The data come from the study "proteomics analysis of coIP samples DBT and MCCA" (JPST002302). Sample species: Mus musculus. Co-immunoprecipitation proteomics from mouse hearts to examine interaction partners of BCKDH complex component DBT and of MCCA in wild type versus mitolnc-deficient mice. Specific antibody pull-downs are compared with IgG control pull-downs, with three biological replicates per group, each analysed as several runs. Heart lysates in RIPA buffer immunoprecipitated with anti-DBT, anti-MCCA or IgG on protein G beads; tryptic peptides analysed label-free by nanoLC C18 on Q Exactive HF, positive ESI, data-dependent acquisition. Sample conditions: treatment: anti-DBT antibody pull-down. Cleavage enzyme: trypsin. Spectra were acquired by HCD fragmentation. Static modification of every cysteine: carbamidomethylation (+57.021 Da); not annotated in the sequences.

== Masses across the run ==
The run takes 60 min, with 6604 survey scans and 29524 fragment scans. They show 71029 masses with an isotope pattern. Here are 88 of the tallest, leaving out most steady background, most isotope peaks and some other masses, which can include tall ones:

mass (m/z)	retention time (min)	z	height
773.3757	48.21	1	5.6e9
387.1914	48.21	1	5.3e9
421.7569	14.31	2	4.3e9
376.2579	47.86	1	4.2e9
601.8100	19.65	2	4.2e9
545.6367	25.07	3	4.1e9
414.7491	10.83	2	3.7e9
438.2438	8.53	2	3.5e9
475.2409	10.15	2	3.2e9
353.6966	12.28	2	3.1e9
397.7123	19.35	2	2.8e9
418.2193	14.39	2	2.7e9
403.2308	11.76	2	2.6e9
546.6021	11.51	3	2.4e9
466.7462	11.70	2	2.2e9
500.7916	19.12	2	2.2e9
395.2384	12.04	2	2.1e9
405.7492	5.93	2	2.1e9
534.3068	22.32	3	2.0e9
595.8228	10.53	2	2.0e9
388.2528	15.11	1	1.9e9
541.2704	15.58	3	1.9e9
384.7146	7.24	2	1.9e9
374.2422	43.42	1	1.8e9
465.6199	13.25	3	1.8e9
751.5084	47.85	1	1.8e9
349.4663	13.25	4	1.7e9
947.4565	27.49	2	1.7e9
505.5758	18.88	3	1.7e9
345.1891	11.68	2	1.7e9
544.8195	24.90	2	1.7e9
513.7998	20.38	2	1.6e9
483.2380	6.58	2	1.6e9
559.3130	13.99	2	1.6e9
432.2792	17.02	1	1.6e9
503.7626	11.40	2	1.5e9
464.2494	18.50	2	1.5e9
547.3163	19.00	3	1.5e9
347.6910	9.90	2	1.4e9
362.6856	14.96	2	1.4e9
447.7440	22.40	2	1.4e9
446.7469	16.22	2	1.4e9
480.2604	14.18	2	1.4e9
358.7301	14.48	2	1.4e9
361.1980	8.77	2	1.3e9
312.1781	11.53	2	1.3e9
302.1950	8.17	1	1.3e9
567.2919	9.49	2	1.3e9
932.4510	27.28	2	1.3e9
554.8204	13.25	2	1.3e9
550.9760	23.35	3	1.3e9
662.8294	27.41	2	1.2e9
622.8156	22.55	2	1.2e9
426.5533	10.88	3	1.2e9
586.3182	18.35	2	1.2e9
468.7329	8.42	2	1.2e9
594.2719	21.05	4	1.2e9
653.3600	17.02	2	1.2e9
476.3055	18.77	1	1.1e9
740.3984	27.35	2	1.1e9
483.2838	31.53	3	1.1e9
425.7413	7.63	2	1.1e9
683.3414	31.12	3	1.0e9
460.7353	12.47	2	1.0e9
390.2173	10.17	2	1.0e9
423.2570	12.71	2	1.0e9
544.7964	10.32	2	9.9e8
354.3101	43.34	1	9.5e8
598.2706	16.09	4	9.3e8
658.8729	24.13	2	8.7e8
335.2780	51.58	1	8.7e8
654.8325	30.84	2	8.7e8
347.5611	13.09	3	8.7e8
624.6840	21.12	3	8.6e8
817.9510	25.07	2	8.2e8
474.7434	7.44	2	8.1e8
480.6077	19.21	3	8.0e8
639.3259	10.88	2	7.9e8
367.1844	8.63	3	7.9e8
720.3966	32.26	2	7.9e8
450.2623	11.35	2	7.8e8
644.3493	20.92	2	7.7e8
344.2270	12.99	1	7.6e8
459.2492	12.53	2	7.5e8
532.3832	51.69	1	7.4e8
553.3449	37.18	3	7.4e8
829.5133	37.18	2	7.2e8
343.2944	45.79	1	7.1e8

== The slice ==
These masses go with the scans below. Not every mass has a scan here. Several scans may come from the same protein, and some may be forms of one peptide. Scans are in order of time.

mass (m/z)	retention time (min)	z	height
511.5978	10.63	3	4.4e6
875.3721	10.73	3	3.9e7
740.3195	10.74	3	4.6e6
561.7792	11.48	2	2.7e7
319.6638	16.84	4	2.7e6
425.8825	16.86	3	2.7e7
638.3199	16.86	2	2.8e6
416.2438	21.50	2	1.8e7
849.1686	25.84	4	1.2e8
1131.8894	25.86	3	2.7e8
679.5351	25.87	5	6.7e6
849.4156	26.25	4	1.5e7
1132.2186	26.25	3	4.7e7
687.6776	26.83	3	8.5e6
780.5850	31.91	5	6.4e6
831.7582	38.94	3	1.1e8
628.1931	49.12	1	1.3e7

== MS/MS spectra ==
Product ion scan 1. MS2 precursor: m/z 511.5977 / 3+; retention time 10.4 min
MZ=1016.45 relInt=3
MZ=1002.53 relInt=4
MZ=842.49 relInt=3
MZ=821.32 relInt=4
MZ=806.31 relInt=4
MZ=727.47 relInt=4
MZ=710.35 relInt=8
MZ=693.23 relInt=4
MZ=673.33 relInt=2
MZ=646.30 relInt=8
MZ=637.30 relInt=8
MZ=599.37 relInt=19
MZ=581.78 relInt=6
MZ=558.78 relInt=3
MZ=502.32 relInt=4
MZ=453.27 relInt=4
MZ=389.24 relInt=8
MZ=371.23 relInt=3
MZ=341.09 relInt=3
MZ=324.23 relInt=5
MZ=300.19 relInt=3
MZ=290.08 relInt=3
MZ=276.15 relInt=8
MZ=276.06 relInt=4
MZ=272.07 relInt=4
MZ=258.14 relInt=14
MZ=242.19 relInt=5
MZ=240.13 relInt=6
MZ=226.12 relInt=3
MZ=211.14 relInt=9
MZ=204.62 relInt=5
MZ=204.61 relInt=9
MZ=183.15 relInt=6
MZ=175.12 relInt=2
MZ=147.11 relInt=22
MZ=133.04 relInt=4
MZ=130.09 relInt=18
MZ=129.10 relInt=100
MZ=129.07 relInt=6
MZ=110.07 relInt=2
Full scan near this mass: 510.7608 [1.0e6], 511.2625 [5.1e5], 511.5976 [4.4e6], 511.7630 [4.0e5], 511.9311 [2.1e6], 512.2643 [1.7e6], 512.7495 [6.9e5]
Potential peptides:
- LKECCDKPLLEK 0.99
Peak labels:
MZ=1016.45 relInt=3 ann=none
MZ=1002.53 relInt=4 ann=y8
MZ=842.49 relInt=3 ann=y7
MZ=821.32 relInt=4 ann=none
MZ=806.31 relInt=4 ann=b6
MZ=727.47 relInt=4 ann=y6
MZ=710.35 relInt=8 ann=y11++
MZ=693.23 relInt=4 ann=none
MZ=673.33 relInt=2 ann=none
MZ=646.30 relInt=8 ann=y10++
MZ=637.30 relInt=8 ann=y10-H2O++
MZ=599.37 relInt=19 ann=y5
MZ=581.78 relInt=6 ann=y9++
MZ=558.78 relInt=3 ann=none
MZ=502.32 relInt=4 ann=y4
MZ=453.27 relInt=4 ann=int PLLE
MZ=389.24 relInt=8 ann=y3
MZ=371.23 relInt=3 ann=b3
MZ=341.09 relInt=3 ann=none
MZ=324.23 relInt=5 ann=int PLL
MZ=300.19 relInt=3 ann=y5++
MZ=290.08 relInt=3 ann=int EC
MZ=276.15 relInt=8 ann=y2
MZ=276.06 relInt=4 ann=int CD
MZ=272.07 relInt=4 ann=int EC-H2O
MZ=258.14 relInt=14 ann=y2-H2O
MZ=242.19 relInt=5 ann=b2
MZ=240.13 relInt=6 ann=none
MZ=226.12 relInt=3 ann=none
MZ=211.14 relInt=9 ann=int PL
MZ=204.62 relInt=5 ann=none
MZ=204.61 relInt=9 ann=none
MZ=183.15 relInt=6 ann=int PL-CO
MZ=175.12 relInt=2 ann=none
MZ=147.11 relInt=22 ann=y1
MZ=133.04 relInt=4 ann=imm C(cam)
MZ=130.09 relInt=18 ann=y1-NH3
MZ=129.10 relInt=100 ann=y1-H2O
MZ=129.07 relInt=6 ann=none
MZ=110.07 relInt=2 ann=none

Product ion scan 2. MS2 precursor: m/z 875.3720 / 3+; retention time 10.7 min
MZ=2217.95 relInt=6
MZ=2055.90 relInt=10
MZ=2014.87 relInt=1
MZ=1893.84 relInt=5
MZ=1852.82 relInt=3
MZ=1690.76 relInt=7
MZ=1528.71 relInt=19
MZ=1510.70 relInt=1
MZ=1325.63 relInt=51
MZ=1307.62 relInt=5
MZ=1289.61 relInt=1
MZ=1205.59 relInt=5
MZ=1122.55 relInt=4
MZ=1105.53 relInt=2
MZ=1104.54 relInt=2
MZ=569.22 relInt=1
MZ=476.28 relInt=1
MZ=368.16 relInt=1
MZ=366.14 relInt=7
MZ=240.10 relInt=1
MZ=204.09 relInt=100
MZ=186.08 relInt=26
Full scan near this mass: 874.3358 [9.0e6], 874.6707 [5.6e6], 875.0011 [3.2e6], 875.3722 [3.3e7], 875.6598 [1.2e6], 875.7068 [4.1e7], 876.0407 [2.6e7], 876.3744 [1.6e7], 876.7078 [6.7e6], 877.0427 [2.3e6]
Potential peptides: no peptide assigned

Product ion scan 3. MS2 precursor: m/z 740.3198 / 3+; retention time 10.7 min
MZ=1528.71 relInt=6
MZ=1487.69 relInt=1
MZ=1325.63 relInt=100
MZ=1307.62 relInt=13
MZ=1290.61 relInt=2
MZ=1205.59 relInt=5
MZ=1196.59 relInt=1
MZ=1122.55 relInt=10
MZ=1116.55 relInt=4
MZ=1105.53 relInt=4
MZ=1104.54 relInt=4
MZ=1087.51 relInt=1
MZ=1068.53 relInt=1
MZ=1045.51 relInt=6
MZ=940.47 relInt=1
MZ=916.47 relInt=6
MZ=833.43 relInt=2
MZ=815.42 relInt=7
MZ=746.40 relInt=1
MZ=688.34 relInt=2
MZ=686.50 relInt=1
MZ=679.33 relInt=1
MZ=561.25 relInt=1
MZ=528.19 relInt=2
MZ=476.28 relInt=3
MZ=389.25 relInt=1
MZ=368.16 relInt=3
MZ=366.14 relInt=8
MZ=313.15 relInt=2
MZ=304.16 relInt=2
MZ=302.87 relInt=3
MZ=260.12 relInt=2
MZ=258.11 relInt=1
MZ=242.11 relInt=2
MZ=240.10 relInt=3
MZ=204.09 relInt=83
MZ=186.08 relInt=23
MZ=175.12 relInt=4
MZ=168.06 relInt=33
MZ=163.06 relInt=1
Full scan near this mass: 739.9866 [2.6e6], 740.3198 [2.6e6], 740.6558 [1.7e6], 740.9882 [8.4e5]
Potential peptides:
- EQQFN[Glycan:HexNAc3Hex3]STIR isolated at M+1 0.90
Peak labels:
MZ=1528.71 relInt=6 ann=Y2
MZ=1487.69 relInt=1 ann=none
MZ=1325.63 relInt=100 ann=Y1
MZ=1307.62 relInt=13 ann=none
MZ=1290.61 relInt=2 ann=none
MZ=1205.59 relInt=5 ann=none
MZ=1196.59 relInt=1 ann=none
MZ=1122.55 relInt=10 ann=Y0
MZ=1116.55 relInt=4 ann=none
MZ=1105.53 relInt=4 ann=none
MZ=1104.54 relInt=4 ann=none
MZ=1087.51 relInt=1 ann=none
MZ=1068.53 relInt=1 ann=none
MZ=1045.51 relInt=6 ann=none
MZ=940.47 relInt=1 ann=none
MZ=916.47 relInt=6 ann=none
MZ=833.43 relInt=2 ann=none
MZ=815.42 relInt=7 ann=none
MZ=746.40 relInt=1 ann=none
MZ=688.34 relInt=2 ann=none
MZ=686.50 relInt=1 ann=none
MZ=679.33 relInt=1 ann=none
MZ=561.25 relInt=1 ann=none
MZ=528.19 relInt=2 ann=oxonium Hex2HexNAc
MZ=476.28 relInt=3 ann=y4
MZ=389.25 relInt=1 ann=y3
MZ=368.16 relInt=3 ann=b3-H2O
MZ=366.14 relInt=8 ann=oxonium HexHexNAc
MZ=313.15 relInt=2 ann=none
MZ=304.16 relInt=2 ann=none
MZ=302.87 relInt=3 ann=none
MZ=260.12 relInt=2 ann=none
MZ=258.11 relInt=1 ann=b2
MZ=242.11 relInt=2 ann=none
MZ=240.10 relInt=3 ann=b2-H2O
MZ=204.09 relInt=83 ann=oxonium HexNAc
MZ=186.08 relInt=23 ann=oxonium HexNAc-H2O
MZ=175.12 relInt=4 ann=y1
MZ=168.06 relInt=33 ann=oxonium HexNAc-2H2O
MZ=163.06 relInt=1 ann=none

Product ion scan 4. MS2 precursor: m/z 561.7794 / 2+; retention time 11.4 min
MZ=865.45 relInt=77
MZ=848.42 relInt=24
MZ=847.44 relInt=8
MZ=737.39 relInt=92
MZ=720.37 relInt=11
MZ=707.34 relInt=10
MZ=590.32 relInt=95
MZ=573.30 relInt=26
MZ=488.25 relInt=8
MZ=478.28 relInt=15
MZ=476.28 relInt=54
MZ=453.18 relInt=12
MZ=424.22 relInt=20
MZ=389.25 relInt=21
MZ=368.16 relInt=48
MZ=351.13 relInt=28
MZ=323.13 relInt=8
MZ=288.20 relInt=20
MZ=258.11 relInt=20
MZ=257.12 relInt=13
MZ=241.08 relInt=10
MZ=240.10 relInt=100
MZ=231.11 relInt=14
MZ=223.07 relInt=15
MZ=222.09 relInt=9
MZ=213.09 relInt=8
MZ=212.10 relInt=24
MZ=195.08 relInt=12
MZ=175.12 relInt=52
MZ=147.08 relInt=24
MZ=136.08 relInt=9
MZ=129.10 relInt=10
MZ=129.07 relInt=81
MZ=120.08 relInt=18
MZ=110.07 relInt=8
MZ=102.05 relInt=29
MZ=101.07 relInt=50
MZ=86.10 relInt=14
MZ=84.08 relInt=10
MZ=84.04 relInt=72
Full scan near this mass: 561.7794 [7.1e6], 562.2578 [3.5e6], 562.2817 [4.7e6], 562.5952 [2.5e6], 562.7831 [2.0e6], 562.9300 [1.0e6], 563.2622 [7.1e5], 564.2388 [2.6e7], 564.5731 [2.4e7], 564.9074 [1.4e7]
Potential peptides:
- EQQFNSTIR 0.99
Peak labels:
MZ=865.45 relInt=77 ann=y7
MZ=848.42 relInt=24 ann=y7-NH3
MZ=847.44 relInt=8 ann=y7-H2O
MZ=737.39 relInt=92 ann=y6
MZ=720.37 relInt=11 ann=y6-NH3
MZ=707.34 relInt=10 ann=none
MZ=590.32 relInt=95 ann=y5
MZ=573.30 relInt=26 ann=y5-NH3
MZ=488.25 relInt=8 ann=y8-H2O++
MZ=478.28 relInt=15 ann=none
MZ=476.28 relInt=54 ann=y4
MZ=453.18 relInt=12 ann=none
MZ=424.22 relInt=20 ann=y7-H2O++
MZ=389.25 relInt=21 ann=y3
MZ=368.16 relInt=48 ann=b3-H2O
MZ=351.13 relInt=28 ann=none
MZ=323.13 relInt=8 ann=none
MZ=288.20 relInt=20 ann=y2
MZ=258.11 relInt=20 ann=b2
MZ=257.12 relInt=13 ann=int QQ
MZ=241.08 relInt=10 ann=b2-NH3
MZ=240.10 relInt=100 ann=b2-H2O
MZ=231.11 relInt=14 ann=none
MZ=223.07 relInt=15 ann=none
MZ=222.09 relInt=9 ann=none
MZ=213.09 relInt=8 ann=none
MZ=212.10 relInt=24 ann=none
MZ=195.08 relInt=12 ann=none
MZ=175.12 relInt=52 ann=y1
MZ=147.08 relInt=24 ann=none
MZ=136.08 relInt=9 ann=none
MZ=129.10 relInt=10 ann=none
MZ=129.07 relInt=81 ann=none
MZ=120.08 relInt=18 ann=imm F
MZ=110.07 relInt=8 ann=none
MZ=102.05 relInt=29 ann=a1
MZ=101.07 relInt=50 ann=imm Q
MZ=86.10 relInt=14 ann=imm L/I
MZ=84.08 relInt=10 ann=none
MZ=84.04 relInt=72 ann=imm E-H2O

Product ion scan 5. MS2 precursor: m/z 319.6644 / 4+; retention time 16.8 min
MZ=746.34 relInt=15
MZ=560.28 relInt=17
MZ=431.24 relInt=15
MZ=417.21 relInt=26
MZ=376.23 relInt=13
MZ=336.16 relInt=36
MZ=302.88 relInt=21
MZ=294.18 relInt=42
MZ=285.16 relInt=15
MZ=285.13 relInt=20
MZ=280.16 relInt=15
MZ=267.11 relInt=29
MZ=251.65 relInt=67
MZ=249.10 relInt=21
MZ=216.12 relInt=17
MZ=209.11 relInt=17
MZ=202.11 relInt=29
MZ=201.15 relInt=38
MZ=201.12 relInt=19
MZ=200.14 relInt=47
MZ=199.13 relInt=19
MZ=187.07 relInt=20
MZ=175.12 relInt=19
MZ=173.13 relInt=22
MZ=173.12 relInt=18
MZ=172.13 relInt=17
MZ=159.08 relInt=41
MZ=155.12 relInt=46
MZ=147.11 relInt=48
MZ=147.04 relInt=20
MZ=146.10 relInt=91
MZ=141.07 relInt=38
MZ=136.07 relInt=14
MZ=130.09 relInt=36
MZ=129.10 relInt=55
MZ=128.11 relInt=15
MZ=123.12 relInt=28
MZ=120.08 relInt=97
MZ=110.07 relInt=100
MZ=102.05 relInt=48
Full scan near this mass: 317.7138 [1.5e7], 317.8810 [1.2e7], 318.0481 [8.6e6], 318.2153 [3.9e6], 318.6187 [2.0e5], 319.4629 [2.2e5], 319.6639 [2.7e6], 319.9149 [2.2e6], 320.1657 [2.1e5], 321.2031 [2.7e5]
Potential peptides:
- [Delta:H(2)C(2)]-FKDLGEEHFK 0.90
Peak labels:
MZ=746.34 relInt=15 ann=y6
MZ=560.28 relInt=17 ann=y4
MZ=431.24 relInt=15 ann=y3
MZ=417.21 relInt=26 ann=b3
MZ=376.23 relInt=13 ann=none
MZ=336.16 relInt=36 ann=y5-H2O++
MZ=302.88 relInt=21 ann=none
MZ=294.18 relInt=42 ann=y2
MZ=285.16 relInt=15 ann=b2-NH3
MZ=285.13 relInt=20 ann=int HF
MZ=280.16 relInt=15 ann=none
MZ=267.11 relInt=29 ann=int EH
MZ=251.65 relInt=67 ann=none
MZ=249.10 relInt=21 ann=int EH-H2O
MZ=216.12 relInt=17 ann=y3++
MZ=209.11 relInt=17 ann=b3++
MZ=202.11 relInt=29 ann=none
MZ=201.15 relInt=38 ann=none
MZ=201.12 relInt=19 ann=none
MZ=200.14 relInt=47 ann=none
MZ=199.13 relInt=19 ann=none
MZ=187.07 relInt=20 ann=int GE
MZ=175.12 relInt=19 ann=none
MZ=173.13 relInt=22 ann=none
MZ=173.12 relInt=18 ann=none
MZ=172.13 relInt=17 ann=none
MZ=159.08 relInt=41 ann=int GE-CO
MZ=155.12 relInt=46 ann=none
MZ=147.11 relInt=48 ann=y1
MZ=147.04 relInt=20 ann=none
MZ=146.10 relInt=91 ann=a1
MZ=141.07 relInt=38 ann=none
MZ=136.07 relInt=14 ann=none
MZ=130.09 relInt=36 ann=y1-NH3
MZ=129.10 relInt=55 ann=y1-H2O
MZ=128.11 relInt=15 ann=none
MZ=123.12 relInt=28 ann=none
MZ=120.08 relInt=97 ann=imm F
MZ=110.07 relInt=100 ann=imm H
MZ=102.05 relInt=48 ann=imm E

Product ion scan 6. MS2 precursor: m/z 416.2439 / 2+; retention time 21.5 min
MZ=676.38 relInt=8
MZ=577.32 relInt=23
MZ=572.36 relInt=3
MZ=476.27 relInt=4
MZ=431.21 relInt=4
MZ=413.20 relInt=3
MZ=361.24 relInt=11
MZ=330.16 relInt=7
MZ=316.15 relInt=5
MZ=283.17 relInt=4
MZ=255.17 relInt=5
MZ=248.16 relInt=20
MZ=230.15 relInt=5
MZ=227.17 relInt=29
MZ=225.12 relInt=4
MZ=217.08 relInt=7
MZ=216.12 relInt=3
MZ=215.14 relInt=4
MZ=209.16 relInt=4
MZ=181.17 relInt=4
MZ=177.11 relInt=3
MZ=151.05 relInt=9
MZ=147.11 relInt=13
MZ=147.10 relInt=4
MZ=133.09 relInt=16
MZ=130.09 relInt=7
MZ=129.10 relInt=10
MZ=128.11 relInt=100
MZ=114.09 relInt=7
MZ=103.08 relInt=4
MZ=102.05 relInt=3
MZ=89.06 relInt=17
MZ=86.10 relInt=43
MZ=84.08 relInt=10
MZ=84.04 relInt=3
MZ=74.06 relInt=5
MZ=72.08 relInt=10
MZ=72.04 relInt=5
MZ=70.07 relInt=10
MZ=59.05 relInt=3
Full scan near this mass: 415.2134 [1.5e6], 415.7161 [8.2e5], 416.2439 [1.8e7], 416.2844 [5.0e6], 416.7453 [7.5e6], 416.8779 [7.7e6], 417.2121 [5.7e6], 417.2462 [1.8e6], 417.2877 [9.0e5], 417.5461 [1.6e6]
Potential peptides:
- [Acetyl]-LVTDLTK 0.90
Peak labels:
MZ=676.38 relInt=8 ann=y6
MZ=577.32 relInt=23 ann=y5
MZ=572.36 relInt=3 ann=none
MZ=476.27 relInt=4 ann=y4
MZ=431.21 relInt=4 ann=int TDLT
MZ=413.20 relInt=3 ann=none
MZ=361.24 relInt=11 ann=y3
MZ=330.16 relInt=7 ann=int TDL
MZ=316.15 relInt=5 ann=int VTD
MZ=283.17 relInt=4 ann=none
MZ=255.17 relInt=5 ann=b2
MZ=248.16 relInt=20 ann=y2
MZ=230.15 relInt=5 ann=y2-H2O
MZ=227.17 relInt=29 ann=a2
MZ=225.12 relInt=4 ann=none
MZ=217.08 relInt=7 ann=int TD
MZ=216.12 relInt=3 ann=none
MZ=215.14 relInt=4 ann=int LT
MZ=209.16 relInt=4 ann=none
MZ=181.17 relInt=4 ann=none
MZ=177.11 relInt=3 ann=none
MZ=151.05 relInt=9 ann=none
MZ=147.11 relInt=13 ann=y1
MZ=147.10 relInt=4 ann=none
MZ=133.09 relInt=16 ann=none
MZ=130.09 relInt=7 ann=y1-NH3
MZ=129.10 relInt=10 ann=y1-H2O
MZ=128.11 relInt=100 ann=a1
MZ=114.09 relInt=7 ann=none
MZ=103.08 relInt=4 ann=none
MZ=102.05 relInt=3 ann=none
MZ=89.06 relInt=17 ann=none
MZ=86.10 relInt=43 ann=imm L/I
MZ=84.08 relInt=10 ann=imm K-NH3
MZ=84.04 relInt=3 ann=none
MZ=74.06 relInt=5 ann=imm T
MZ=72.08 relInt=10 ann=imm V
MZ=72.04 relInt=5 ann=none
MZ=70.07 relInt=10 ann=none
MZ=59.05 relInt=3 ann=none

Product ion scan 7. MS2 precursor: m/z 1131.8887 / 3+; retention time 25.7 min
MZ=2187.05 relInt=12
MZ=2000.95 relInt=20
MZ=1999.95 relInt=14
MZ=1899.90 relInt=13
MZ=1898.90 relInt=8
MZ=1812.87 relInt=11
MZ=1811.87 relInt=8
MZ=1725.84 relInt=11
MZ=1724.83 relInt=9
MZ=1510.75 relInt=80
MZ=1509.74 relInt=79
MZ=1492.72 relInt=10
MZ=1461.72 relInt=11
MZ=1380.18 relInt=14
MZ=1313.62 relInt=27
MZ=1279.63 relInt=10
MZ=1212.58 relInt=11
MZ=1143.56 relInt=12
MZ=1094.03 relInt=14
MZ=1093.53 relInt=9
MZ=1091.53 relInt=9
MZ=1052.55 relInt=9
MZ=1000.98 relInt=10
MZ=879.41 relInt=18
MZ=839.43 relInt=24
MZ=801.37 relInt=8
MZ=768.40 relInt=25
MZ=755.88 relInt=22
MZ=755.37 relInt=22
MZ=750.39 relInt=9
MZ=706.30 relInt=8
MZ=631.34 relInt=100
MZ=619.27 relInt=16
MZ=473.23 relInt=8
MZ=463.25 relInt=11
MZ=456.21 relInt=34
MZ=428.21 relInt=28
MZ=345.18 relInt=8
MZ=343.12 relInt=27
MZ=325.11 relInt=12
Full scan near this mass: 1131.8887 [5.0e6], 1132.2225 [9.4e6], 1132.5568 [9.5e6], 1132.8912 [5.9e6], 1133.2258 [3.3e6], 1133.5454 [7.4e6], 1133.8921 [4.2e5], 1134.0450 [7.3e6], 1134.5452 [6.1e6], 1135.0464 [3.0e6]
Potential peptides:
- QSSGLYSLSSVVSVTSSSQPVTCNVAHPATNTK 0.90
Peak labels:
MZ=2187.05 relInt=12 ann=none
MZ=2000.95 relInt=20 ann=y19 iso1
MZ=1999.95 relInt=14 ann=y19
MZ=1899.90 relInt=13 ann=y18 iso1
MZ=1898.90 relInt=8 ann=y18
MZ=1812.87 relInt=11 ann=y17 iso1
MZ=1811.87 relInt=8 ann=y17
MZ=1725.84 relInt=11 ann=y16 iso1
MZ=1724.83 relInt=9 ann=y16
MZ=1510.75 relInt=80 ann=y14 iso1
MZ=1509.74 relInt=79 ann=y14
MZ=1492.72 relInt=10 ann=y14-NH3
MZ=1461.72 relInt=11 ann=none
MZ=1380.18 relInt=14 ann=none
MZ=1313.62 relInt=27 ann=y12
MZ=1279.63 relInt=10 ann=y25++
MZ=1212.58 relInt=11 ann=y11
MZ=1143.56 relInt=12 ann=none
MZ=1094.03 relInt=14 ann=y21++ iso1
MZ=1093.53 relInt=9 ann=y21++
MZ=1091.53 relInt=9 ann=b11-H2O
MZ=1052.55 relInt=9 ann=y10
MZ=1000.98 relInt=10 ann=none
MZ=879.41 relInt=18 ann=none
MZ=839.43 relInt=24 ann=y8
MZ=801.37 relInt=8 ann=none
MZ=768.40 relInt=25 ann=y7
MZ=755.88 relInt=22 ann=y14++ iso1
MZ=755.37 relInt=22 ann=y14++
MZ=750.39 relInt=9 ann=y7-H2O
MZ=706.30 relInt=8 ann=b7-NH3
MZ=631.34 relInt=100 ann=y6
MZ=619.27 relInt=16 ann=b6-NH3
MZ=473.23 relInt=8 ann=b5
MZ=463.25 relInt=11 ann=y4
MZ=456.21 relInt=34 ann=b5-NH3
MZ=428.21 relInt=28 ann=none
MZ=345.18 relInt=8 ann=y3-NH3
MZ=343.12 relInt=27 ann=b4-NH3
MZ=325.11 relInt=12 ann=none

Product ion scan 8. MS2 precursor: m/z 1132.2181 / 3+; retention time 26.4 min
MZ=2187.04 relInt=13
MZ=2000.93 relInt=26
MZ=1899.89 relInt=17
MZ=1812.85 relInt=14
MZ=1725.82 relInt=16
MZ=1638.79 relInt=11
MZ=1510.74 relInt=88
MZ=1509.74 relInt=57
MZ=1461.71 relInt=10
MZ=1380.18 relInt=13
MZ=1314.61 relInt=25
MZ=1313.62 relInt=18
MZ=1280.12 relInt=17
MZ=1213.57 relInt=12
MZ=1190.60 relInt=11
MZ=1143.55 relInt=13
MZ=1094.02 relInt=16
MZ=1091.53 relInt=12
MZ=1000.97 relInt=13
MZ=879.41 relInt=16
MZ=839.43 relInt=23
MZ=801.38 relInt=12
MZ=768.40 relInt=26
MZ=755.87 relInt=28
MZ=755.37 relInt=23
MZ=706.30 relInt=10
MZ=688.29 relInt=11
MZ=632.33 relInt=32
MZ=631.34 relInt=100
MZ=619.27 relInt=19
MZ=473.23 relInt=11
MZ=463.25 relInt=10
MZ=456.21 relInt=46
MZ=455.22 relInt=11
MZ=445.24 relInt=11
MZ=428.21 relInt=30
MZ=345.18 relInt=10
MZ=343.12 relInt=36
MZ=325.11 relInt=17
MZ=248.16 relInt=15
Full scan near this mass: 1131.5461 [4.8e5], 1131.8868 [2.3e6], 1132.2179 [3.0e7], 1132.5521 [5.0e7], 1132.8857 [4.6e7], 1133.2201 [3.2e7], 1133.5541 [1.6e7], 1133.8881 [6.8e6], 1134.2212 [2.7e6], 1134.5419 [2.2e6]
Against scan 7, the neutral mass is about 0.99 Da heavier. Shared peaks include scan 7's b5, y4, y6, y7, y8, y12, y14 and y14++. Shifted by that mass, divided by the ion's charge: scan 7's y16 to 1725.82, y17 to 1812.85, y18 to 1899.89, y19 to 2000.93, y21++ to 1094.02.
Potential peptides:
- QSSGLYSLSSVVSVTSSSQ[Deamidated]PVTCNVAHPATNTK 0.95
Peak labels:
MZ=2187.04 relInt=13 ann=y21
MZ=2000.93 relInt=26 ann=y19
MZ=1899.89 relInt=17 ann=y18
MZ=1812.85 relInt=14 ann=y17
MZ=1725.82 relInt=16 ann=y16
MZ=1638.79 relInt=11 ann=y15
MZ=1510.74 relInt=88 ann=y14 iso1
MZ=1509.74 relInt=57 ann=y14
MZ=1461.71 relInt=10 ann=y28++
MZ=1380.18 relInt=13 ann=y27++
MZ=1314.61 relInt=25 ann=none
MZ=1313.62 relInt=18 ann=y12
MZ=1280.12 relInt=17 ann=y25++
MZ=1213.57 relInt=12 ann=none
MZ=1190.60 relInt=11 ann=b12-H2O
MZ=1143.55 relInt=13 ann=y22++
MZ=1094.02 relInt=16 ann=y21++
MZ=1091.53 relInt=12 ann=b11-H2O
MZ=1000.97 relInt=13 ann=y19++
MZ=879.41 relInt=16 ann=none
MZ=839.43 relInt=23 ann=y8
MZ=801.38 relInt=12 ann=none
MZ=768.40 relInt=26 ann=y7
MZ=755.87 relInt=28 ann=y14++ iso1
MZ=755.37 relInt=23 ann=y14++
MZ=706.30 relInt=10 ann=b7-NH3
MZ=688.29 relInt=11 ann=none
MZ=632.33 relInt=32 ann=none
MZ=631.34 relInt=100 ann=y6
MZ=619.27 relInt=19 ann=b6-NH3
MZ=473.23 relInt=11 ann=b5
MZ=463.25 relInt=10 ann=y4
MZ=456.21 relInt=46 ann=b5-NH3
MZ=455.22 relInt=11 ann=b5-H2O
MZ=445.24 relInt=11 ann=y4-H2O
MZ=428.21 relInt=30 ann=none
MZ=345.18 relInt=10 ann=y3-NH3
MZ=343.12 relInt=36 ann=b4-NH3
MZ=325.11 relInt=17 ann=none
MZ=248.16 relInt=15 ann=y2

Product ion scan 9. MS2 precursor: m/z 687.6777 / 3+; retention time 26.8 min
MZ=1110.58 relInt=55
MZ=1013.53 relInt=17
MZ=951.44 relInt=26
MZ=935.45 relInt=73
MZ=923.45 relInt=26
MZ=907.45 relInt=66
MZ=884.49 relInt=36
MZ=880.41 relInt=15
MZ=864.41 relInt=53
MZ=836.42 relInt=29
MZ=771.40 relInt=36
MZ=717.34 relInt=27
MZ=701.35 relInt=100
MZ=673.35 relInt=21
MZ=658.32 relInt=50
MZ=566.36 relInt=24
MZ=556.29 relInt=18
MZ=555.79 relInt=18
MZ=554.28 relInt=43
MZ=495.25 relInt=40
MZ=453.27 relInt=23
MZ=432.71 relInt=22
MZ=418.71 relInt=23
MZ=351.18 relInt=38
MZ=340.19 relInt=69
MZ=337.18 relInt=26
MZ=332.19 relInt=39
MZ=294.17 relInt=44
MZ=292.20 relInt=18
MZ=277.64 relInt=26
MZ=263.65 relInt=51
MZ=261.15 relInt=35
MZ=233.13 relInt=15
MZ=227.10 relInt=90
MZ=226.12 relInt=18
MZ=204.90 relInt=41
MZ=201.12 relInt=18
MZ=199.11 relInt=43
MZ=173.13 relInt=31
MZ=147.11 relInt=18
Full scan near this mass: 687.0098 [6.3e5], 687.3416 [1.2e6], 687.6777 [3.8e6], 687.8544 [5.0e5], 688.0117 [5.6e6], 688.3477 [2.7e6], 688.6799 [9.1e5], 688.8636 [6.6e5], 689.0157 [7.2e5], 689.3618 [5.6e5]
Potential peptides: unidentified

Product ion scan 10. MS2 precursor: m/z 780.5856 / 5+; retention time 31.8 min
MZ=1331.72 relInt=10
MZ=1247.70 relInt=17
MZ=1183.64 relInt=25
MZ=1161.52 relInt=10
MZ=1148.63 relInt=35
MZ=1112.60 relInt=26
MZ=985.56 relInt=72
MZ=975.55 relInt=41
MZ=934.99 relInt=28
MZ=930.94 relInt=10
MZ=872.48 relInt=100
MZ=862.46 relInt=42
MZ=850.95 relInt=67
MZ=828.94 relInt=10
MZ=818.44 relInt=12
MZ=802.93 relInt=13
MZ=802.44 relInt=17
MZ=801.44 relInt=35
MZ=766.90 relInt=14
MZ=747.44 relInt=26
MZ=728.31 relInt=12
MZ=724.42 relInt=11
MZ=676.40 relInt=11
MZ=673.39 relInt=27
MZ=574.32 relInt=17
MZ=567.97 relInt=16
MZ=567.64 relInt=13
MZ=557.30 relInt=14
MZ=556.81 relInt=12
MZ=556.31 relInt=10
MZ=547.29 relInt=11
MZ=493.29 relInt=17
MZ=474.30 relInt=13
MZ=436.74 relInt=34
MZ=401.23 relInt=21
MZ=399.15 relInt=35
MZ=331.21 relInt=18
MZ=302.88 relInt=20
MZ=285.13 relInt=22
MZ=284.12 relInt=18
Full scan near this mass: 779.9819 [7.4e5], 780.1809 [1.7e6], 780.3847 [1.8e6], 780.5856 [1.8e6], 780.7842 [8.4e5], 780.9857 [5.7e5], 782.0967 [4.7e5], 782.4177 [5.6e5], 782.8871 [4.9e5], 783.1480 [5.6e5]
Potential peptides: unidentified

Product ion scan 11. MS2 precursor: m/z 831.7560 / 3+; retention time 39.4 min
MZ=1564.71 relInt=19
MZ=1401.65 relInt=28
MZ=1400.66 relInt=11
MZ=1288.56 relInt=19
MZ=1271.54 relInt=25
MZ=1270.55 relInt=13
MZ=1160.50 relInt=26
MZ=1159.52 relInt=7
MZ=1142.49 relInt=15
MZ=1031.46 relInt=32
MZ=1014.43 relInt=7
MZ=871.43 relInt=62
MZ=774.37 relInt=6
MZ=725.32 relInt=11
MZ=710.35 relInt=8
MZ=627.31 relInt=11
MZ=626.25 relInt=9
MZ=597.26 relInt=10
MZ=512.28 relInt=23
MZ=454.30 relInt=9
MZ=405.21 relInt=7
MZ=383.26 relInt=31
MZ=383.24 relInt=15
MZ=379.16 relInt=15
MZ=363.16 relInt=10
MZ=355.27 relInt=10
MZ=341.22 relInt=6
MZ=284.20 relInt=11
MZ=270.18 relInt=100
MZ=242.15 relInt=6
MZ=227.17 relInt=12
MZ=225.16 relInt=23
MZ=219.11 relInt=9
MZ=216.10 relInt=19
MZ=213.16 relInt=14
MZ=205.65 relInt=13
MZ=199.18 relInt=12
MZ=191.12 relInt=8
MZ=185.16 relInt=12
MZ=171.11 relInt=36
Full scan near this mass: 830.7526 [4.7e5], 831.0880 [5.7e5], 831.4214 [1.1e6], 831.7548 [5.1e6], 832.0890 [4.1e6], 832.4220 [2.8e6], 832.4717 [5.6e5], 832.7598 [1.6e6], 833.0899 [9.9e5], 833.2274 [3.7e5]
Potential peptides:
- GLVLIAFSQYLQQ[Deamidated]CPFDEHVK 0.55
- GLVLIAFSQYLQ[Deamidated]QCPFDEHVK 0.35
- GLVLIAFSQYLQQCPFDEHVK isolated at M+1 0.05
Peak labels, taking the likeliest candidate:
MZ=1564.71 relInt=19 ann=y12
MZ=1401.65 relInt=28 ann=y11
MZ=1400.66 relInt=11 ann=none
MZ=1288.56 relInt=19 ann=y10
MZ=1271.54 relInt=25 ann=y10-NH3
MZ=1270.55 relInt=13 ann=y10-H2O
MZ=1160.50 relInt=26 ann=y9
MZ=1159.52 relInt=7 ann=none
MZ=1142.49 relInt=15 ann=y9-H2O
MZ=1031.46 relInt=32 ann=y8
MZ=1014.43 relInt=7 ann=y8-NH3
MZ=871.43 relInt=62 ann=y7
MZ=774.37 relInt=6 ann=y6
MZ=725.32 relInt=11 ann=int PFDEHV
MZ=710.35 relInt=8 ann=none
MZ=627.31 relInt=11 ann=y5
MZ=626.25 relInt=9 ann=int PFDEH
MZ=597.26 relInt=10 ann=none
MZ=512.28 relInt=23 ann=y4
MZ=454.30 relInt=9 ann=none
MZ=405.21 relInt=7 ann=int QYL
MZ=383.26 relInt=31 ann=b4
MZ=383.24 relInt=15 ann=y3
MZ=379.16 relInt=15 ann=int SQY
MZ=363.16 relInt=10 ann=int FSQ
MZ=355.27 relInt=10 ann=a4
MZ=341.22 relInt=6 ann=none
MZ=284.20 relInt=11 ann=none
MZ=270.18 relInt=100 ann=b3
MZ=242.15 relInt=6 ann=int LQ
MZ=227.17 relInt=12 ann=int LI
MZ=225.16 relInt=23 ann=none
MZ=219.11 relInt=9 ann=int AF
MZ=216.10 relInt=19 ann=int SQ
MZ=213.16 relInt=14 ann=int LV
MZ=205.65 relInt=13 ann=none
MZ=199.18 relInt=12 ann=int LI-CO
MZ=191.12 relInt=8 ann=int AF-CO
MZ=185.16 relInt=12 ann=int LV-CO
MZ=171.11 relInt=36 ann=b2

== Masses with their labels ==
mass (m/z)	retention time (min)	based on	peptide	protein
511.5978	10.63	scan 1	LKECCDKPLLEK	ALB of Bos taurus, a contaminant
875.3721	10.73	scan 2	unknown	-
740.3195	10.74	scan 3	EQQFN[Glycan:HexNAc3Hex3]STIR isolated at M+1	-
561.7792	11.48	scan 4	EQQFNSTIR	-
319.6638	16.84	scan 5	[Delta:H(2)C(2)]-FKDLGEEHFK	ALB of Bos taurus, a contaminant
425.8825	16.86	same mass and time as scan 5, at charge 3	[Delta:H(2)C(2)]-FKDLGEEHFK	ALB of Bos taurus, a contaminant
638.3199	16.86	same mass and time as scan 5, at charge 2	[Delta:H(2)C(2)]-FKDLGEEHFK	ALB of Bos taurus, a contaminant
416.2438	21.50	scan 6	[Acetyl]-LVTDLTK	ALB of Bos taurus, a contaminant
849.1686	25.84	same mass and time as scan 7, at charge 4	QSSGLYSLSSVVSVTSSSQPVTCNVAHPATNTK	-
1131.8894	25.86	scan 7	QSSGLYSLSSVVSVTSSSQPVTCNVAHPATNTK	-
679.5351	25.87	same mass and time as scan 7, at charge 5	QSSGLYSLSSVVSVTSSSQPVTCNVAHPATNTK	-
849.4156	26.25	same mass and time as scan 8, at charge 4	QSSGLYSLSSVVSVTSSSQ[Deamidated]PVTCNVAHPATNTK	-
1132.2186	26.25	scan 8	QSSGLYSLSSVVSVTSSSQ[Deamidated]PVTCNVAHPATNTK	-
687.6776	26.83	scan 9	unknown	-
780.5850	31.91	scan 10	unknown	-
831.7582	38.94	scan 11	GLVLIAFSQYLQQ[Deamidated]CPFDEHVK (modification uncertain)	ALB of Bos taurus, a contaminant
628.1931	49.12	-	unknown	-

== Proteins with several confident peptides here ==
- Scans 1, 5, 6 and 11: 4 peptides of Albumin (ALB, P02769, Bos taurus), a common contaminant. These scans cover residues 35-65, 257-263 and 298-309 of its 607 residues.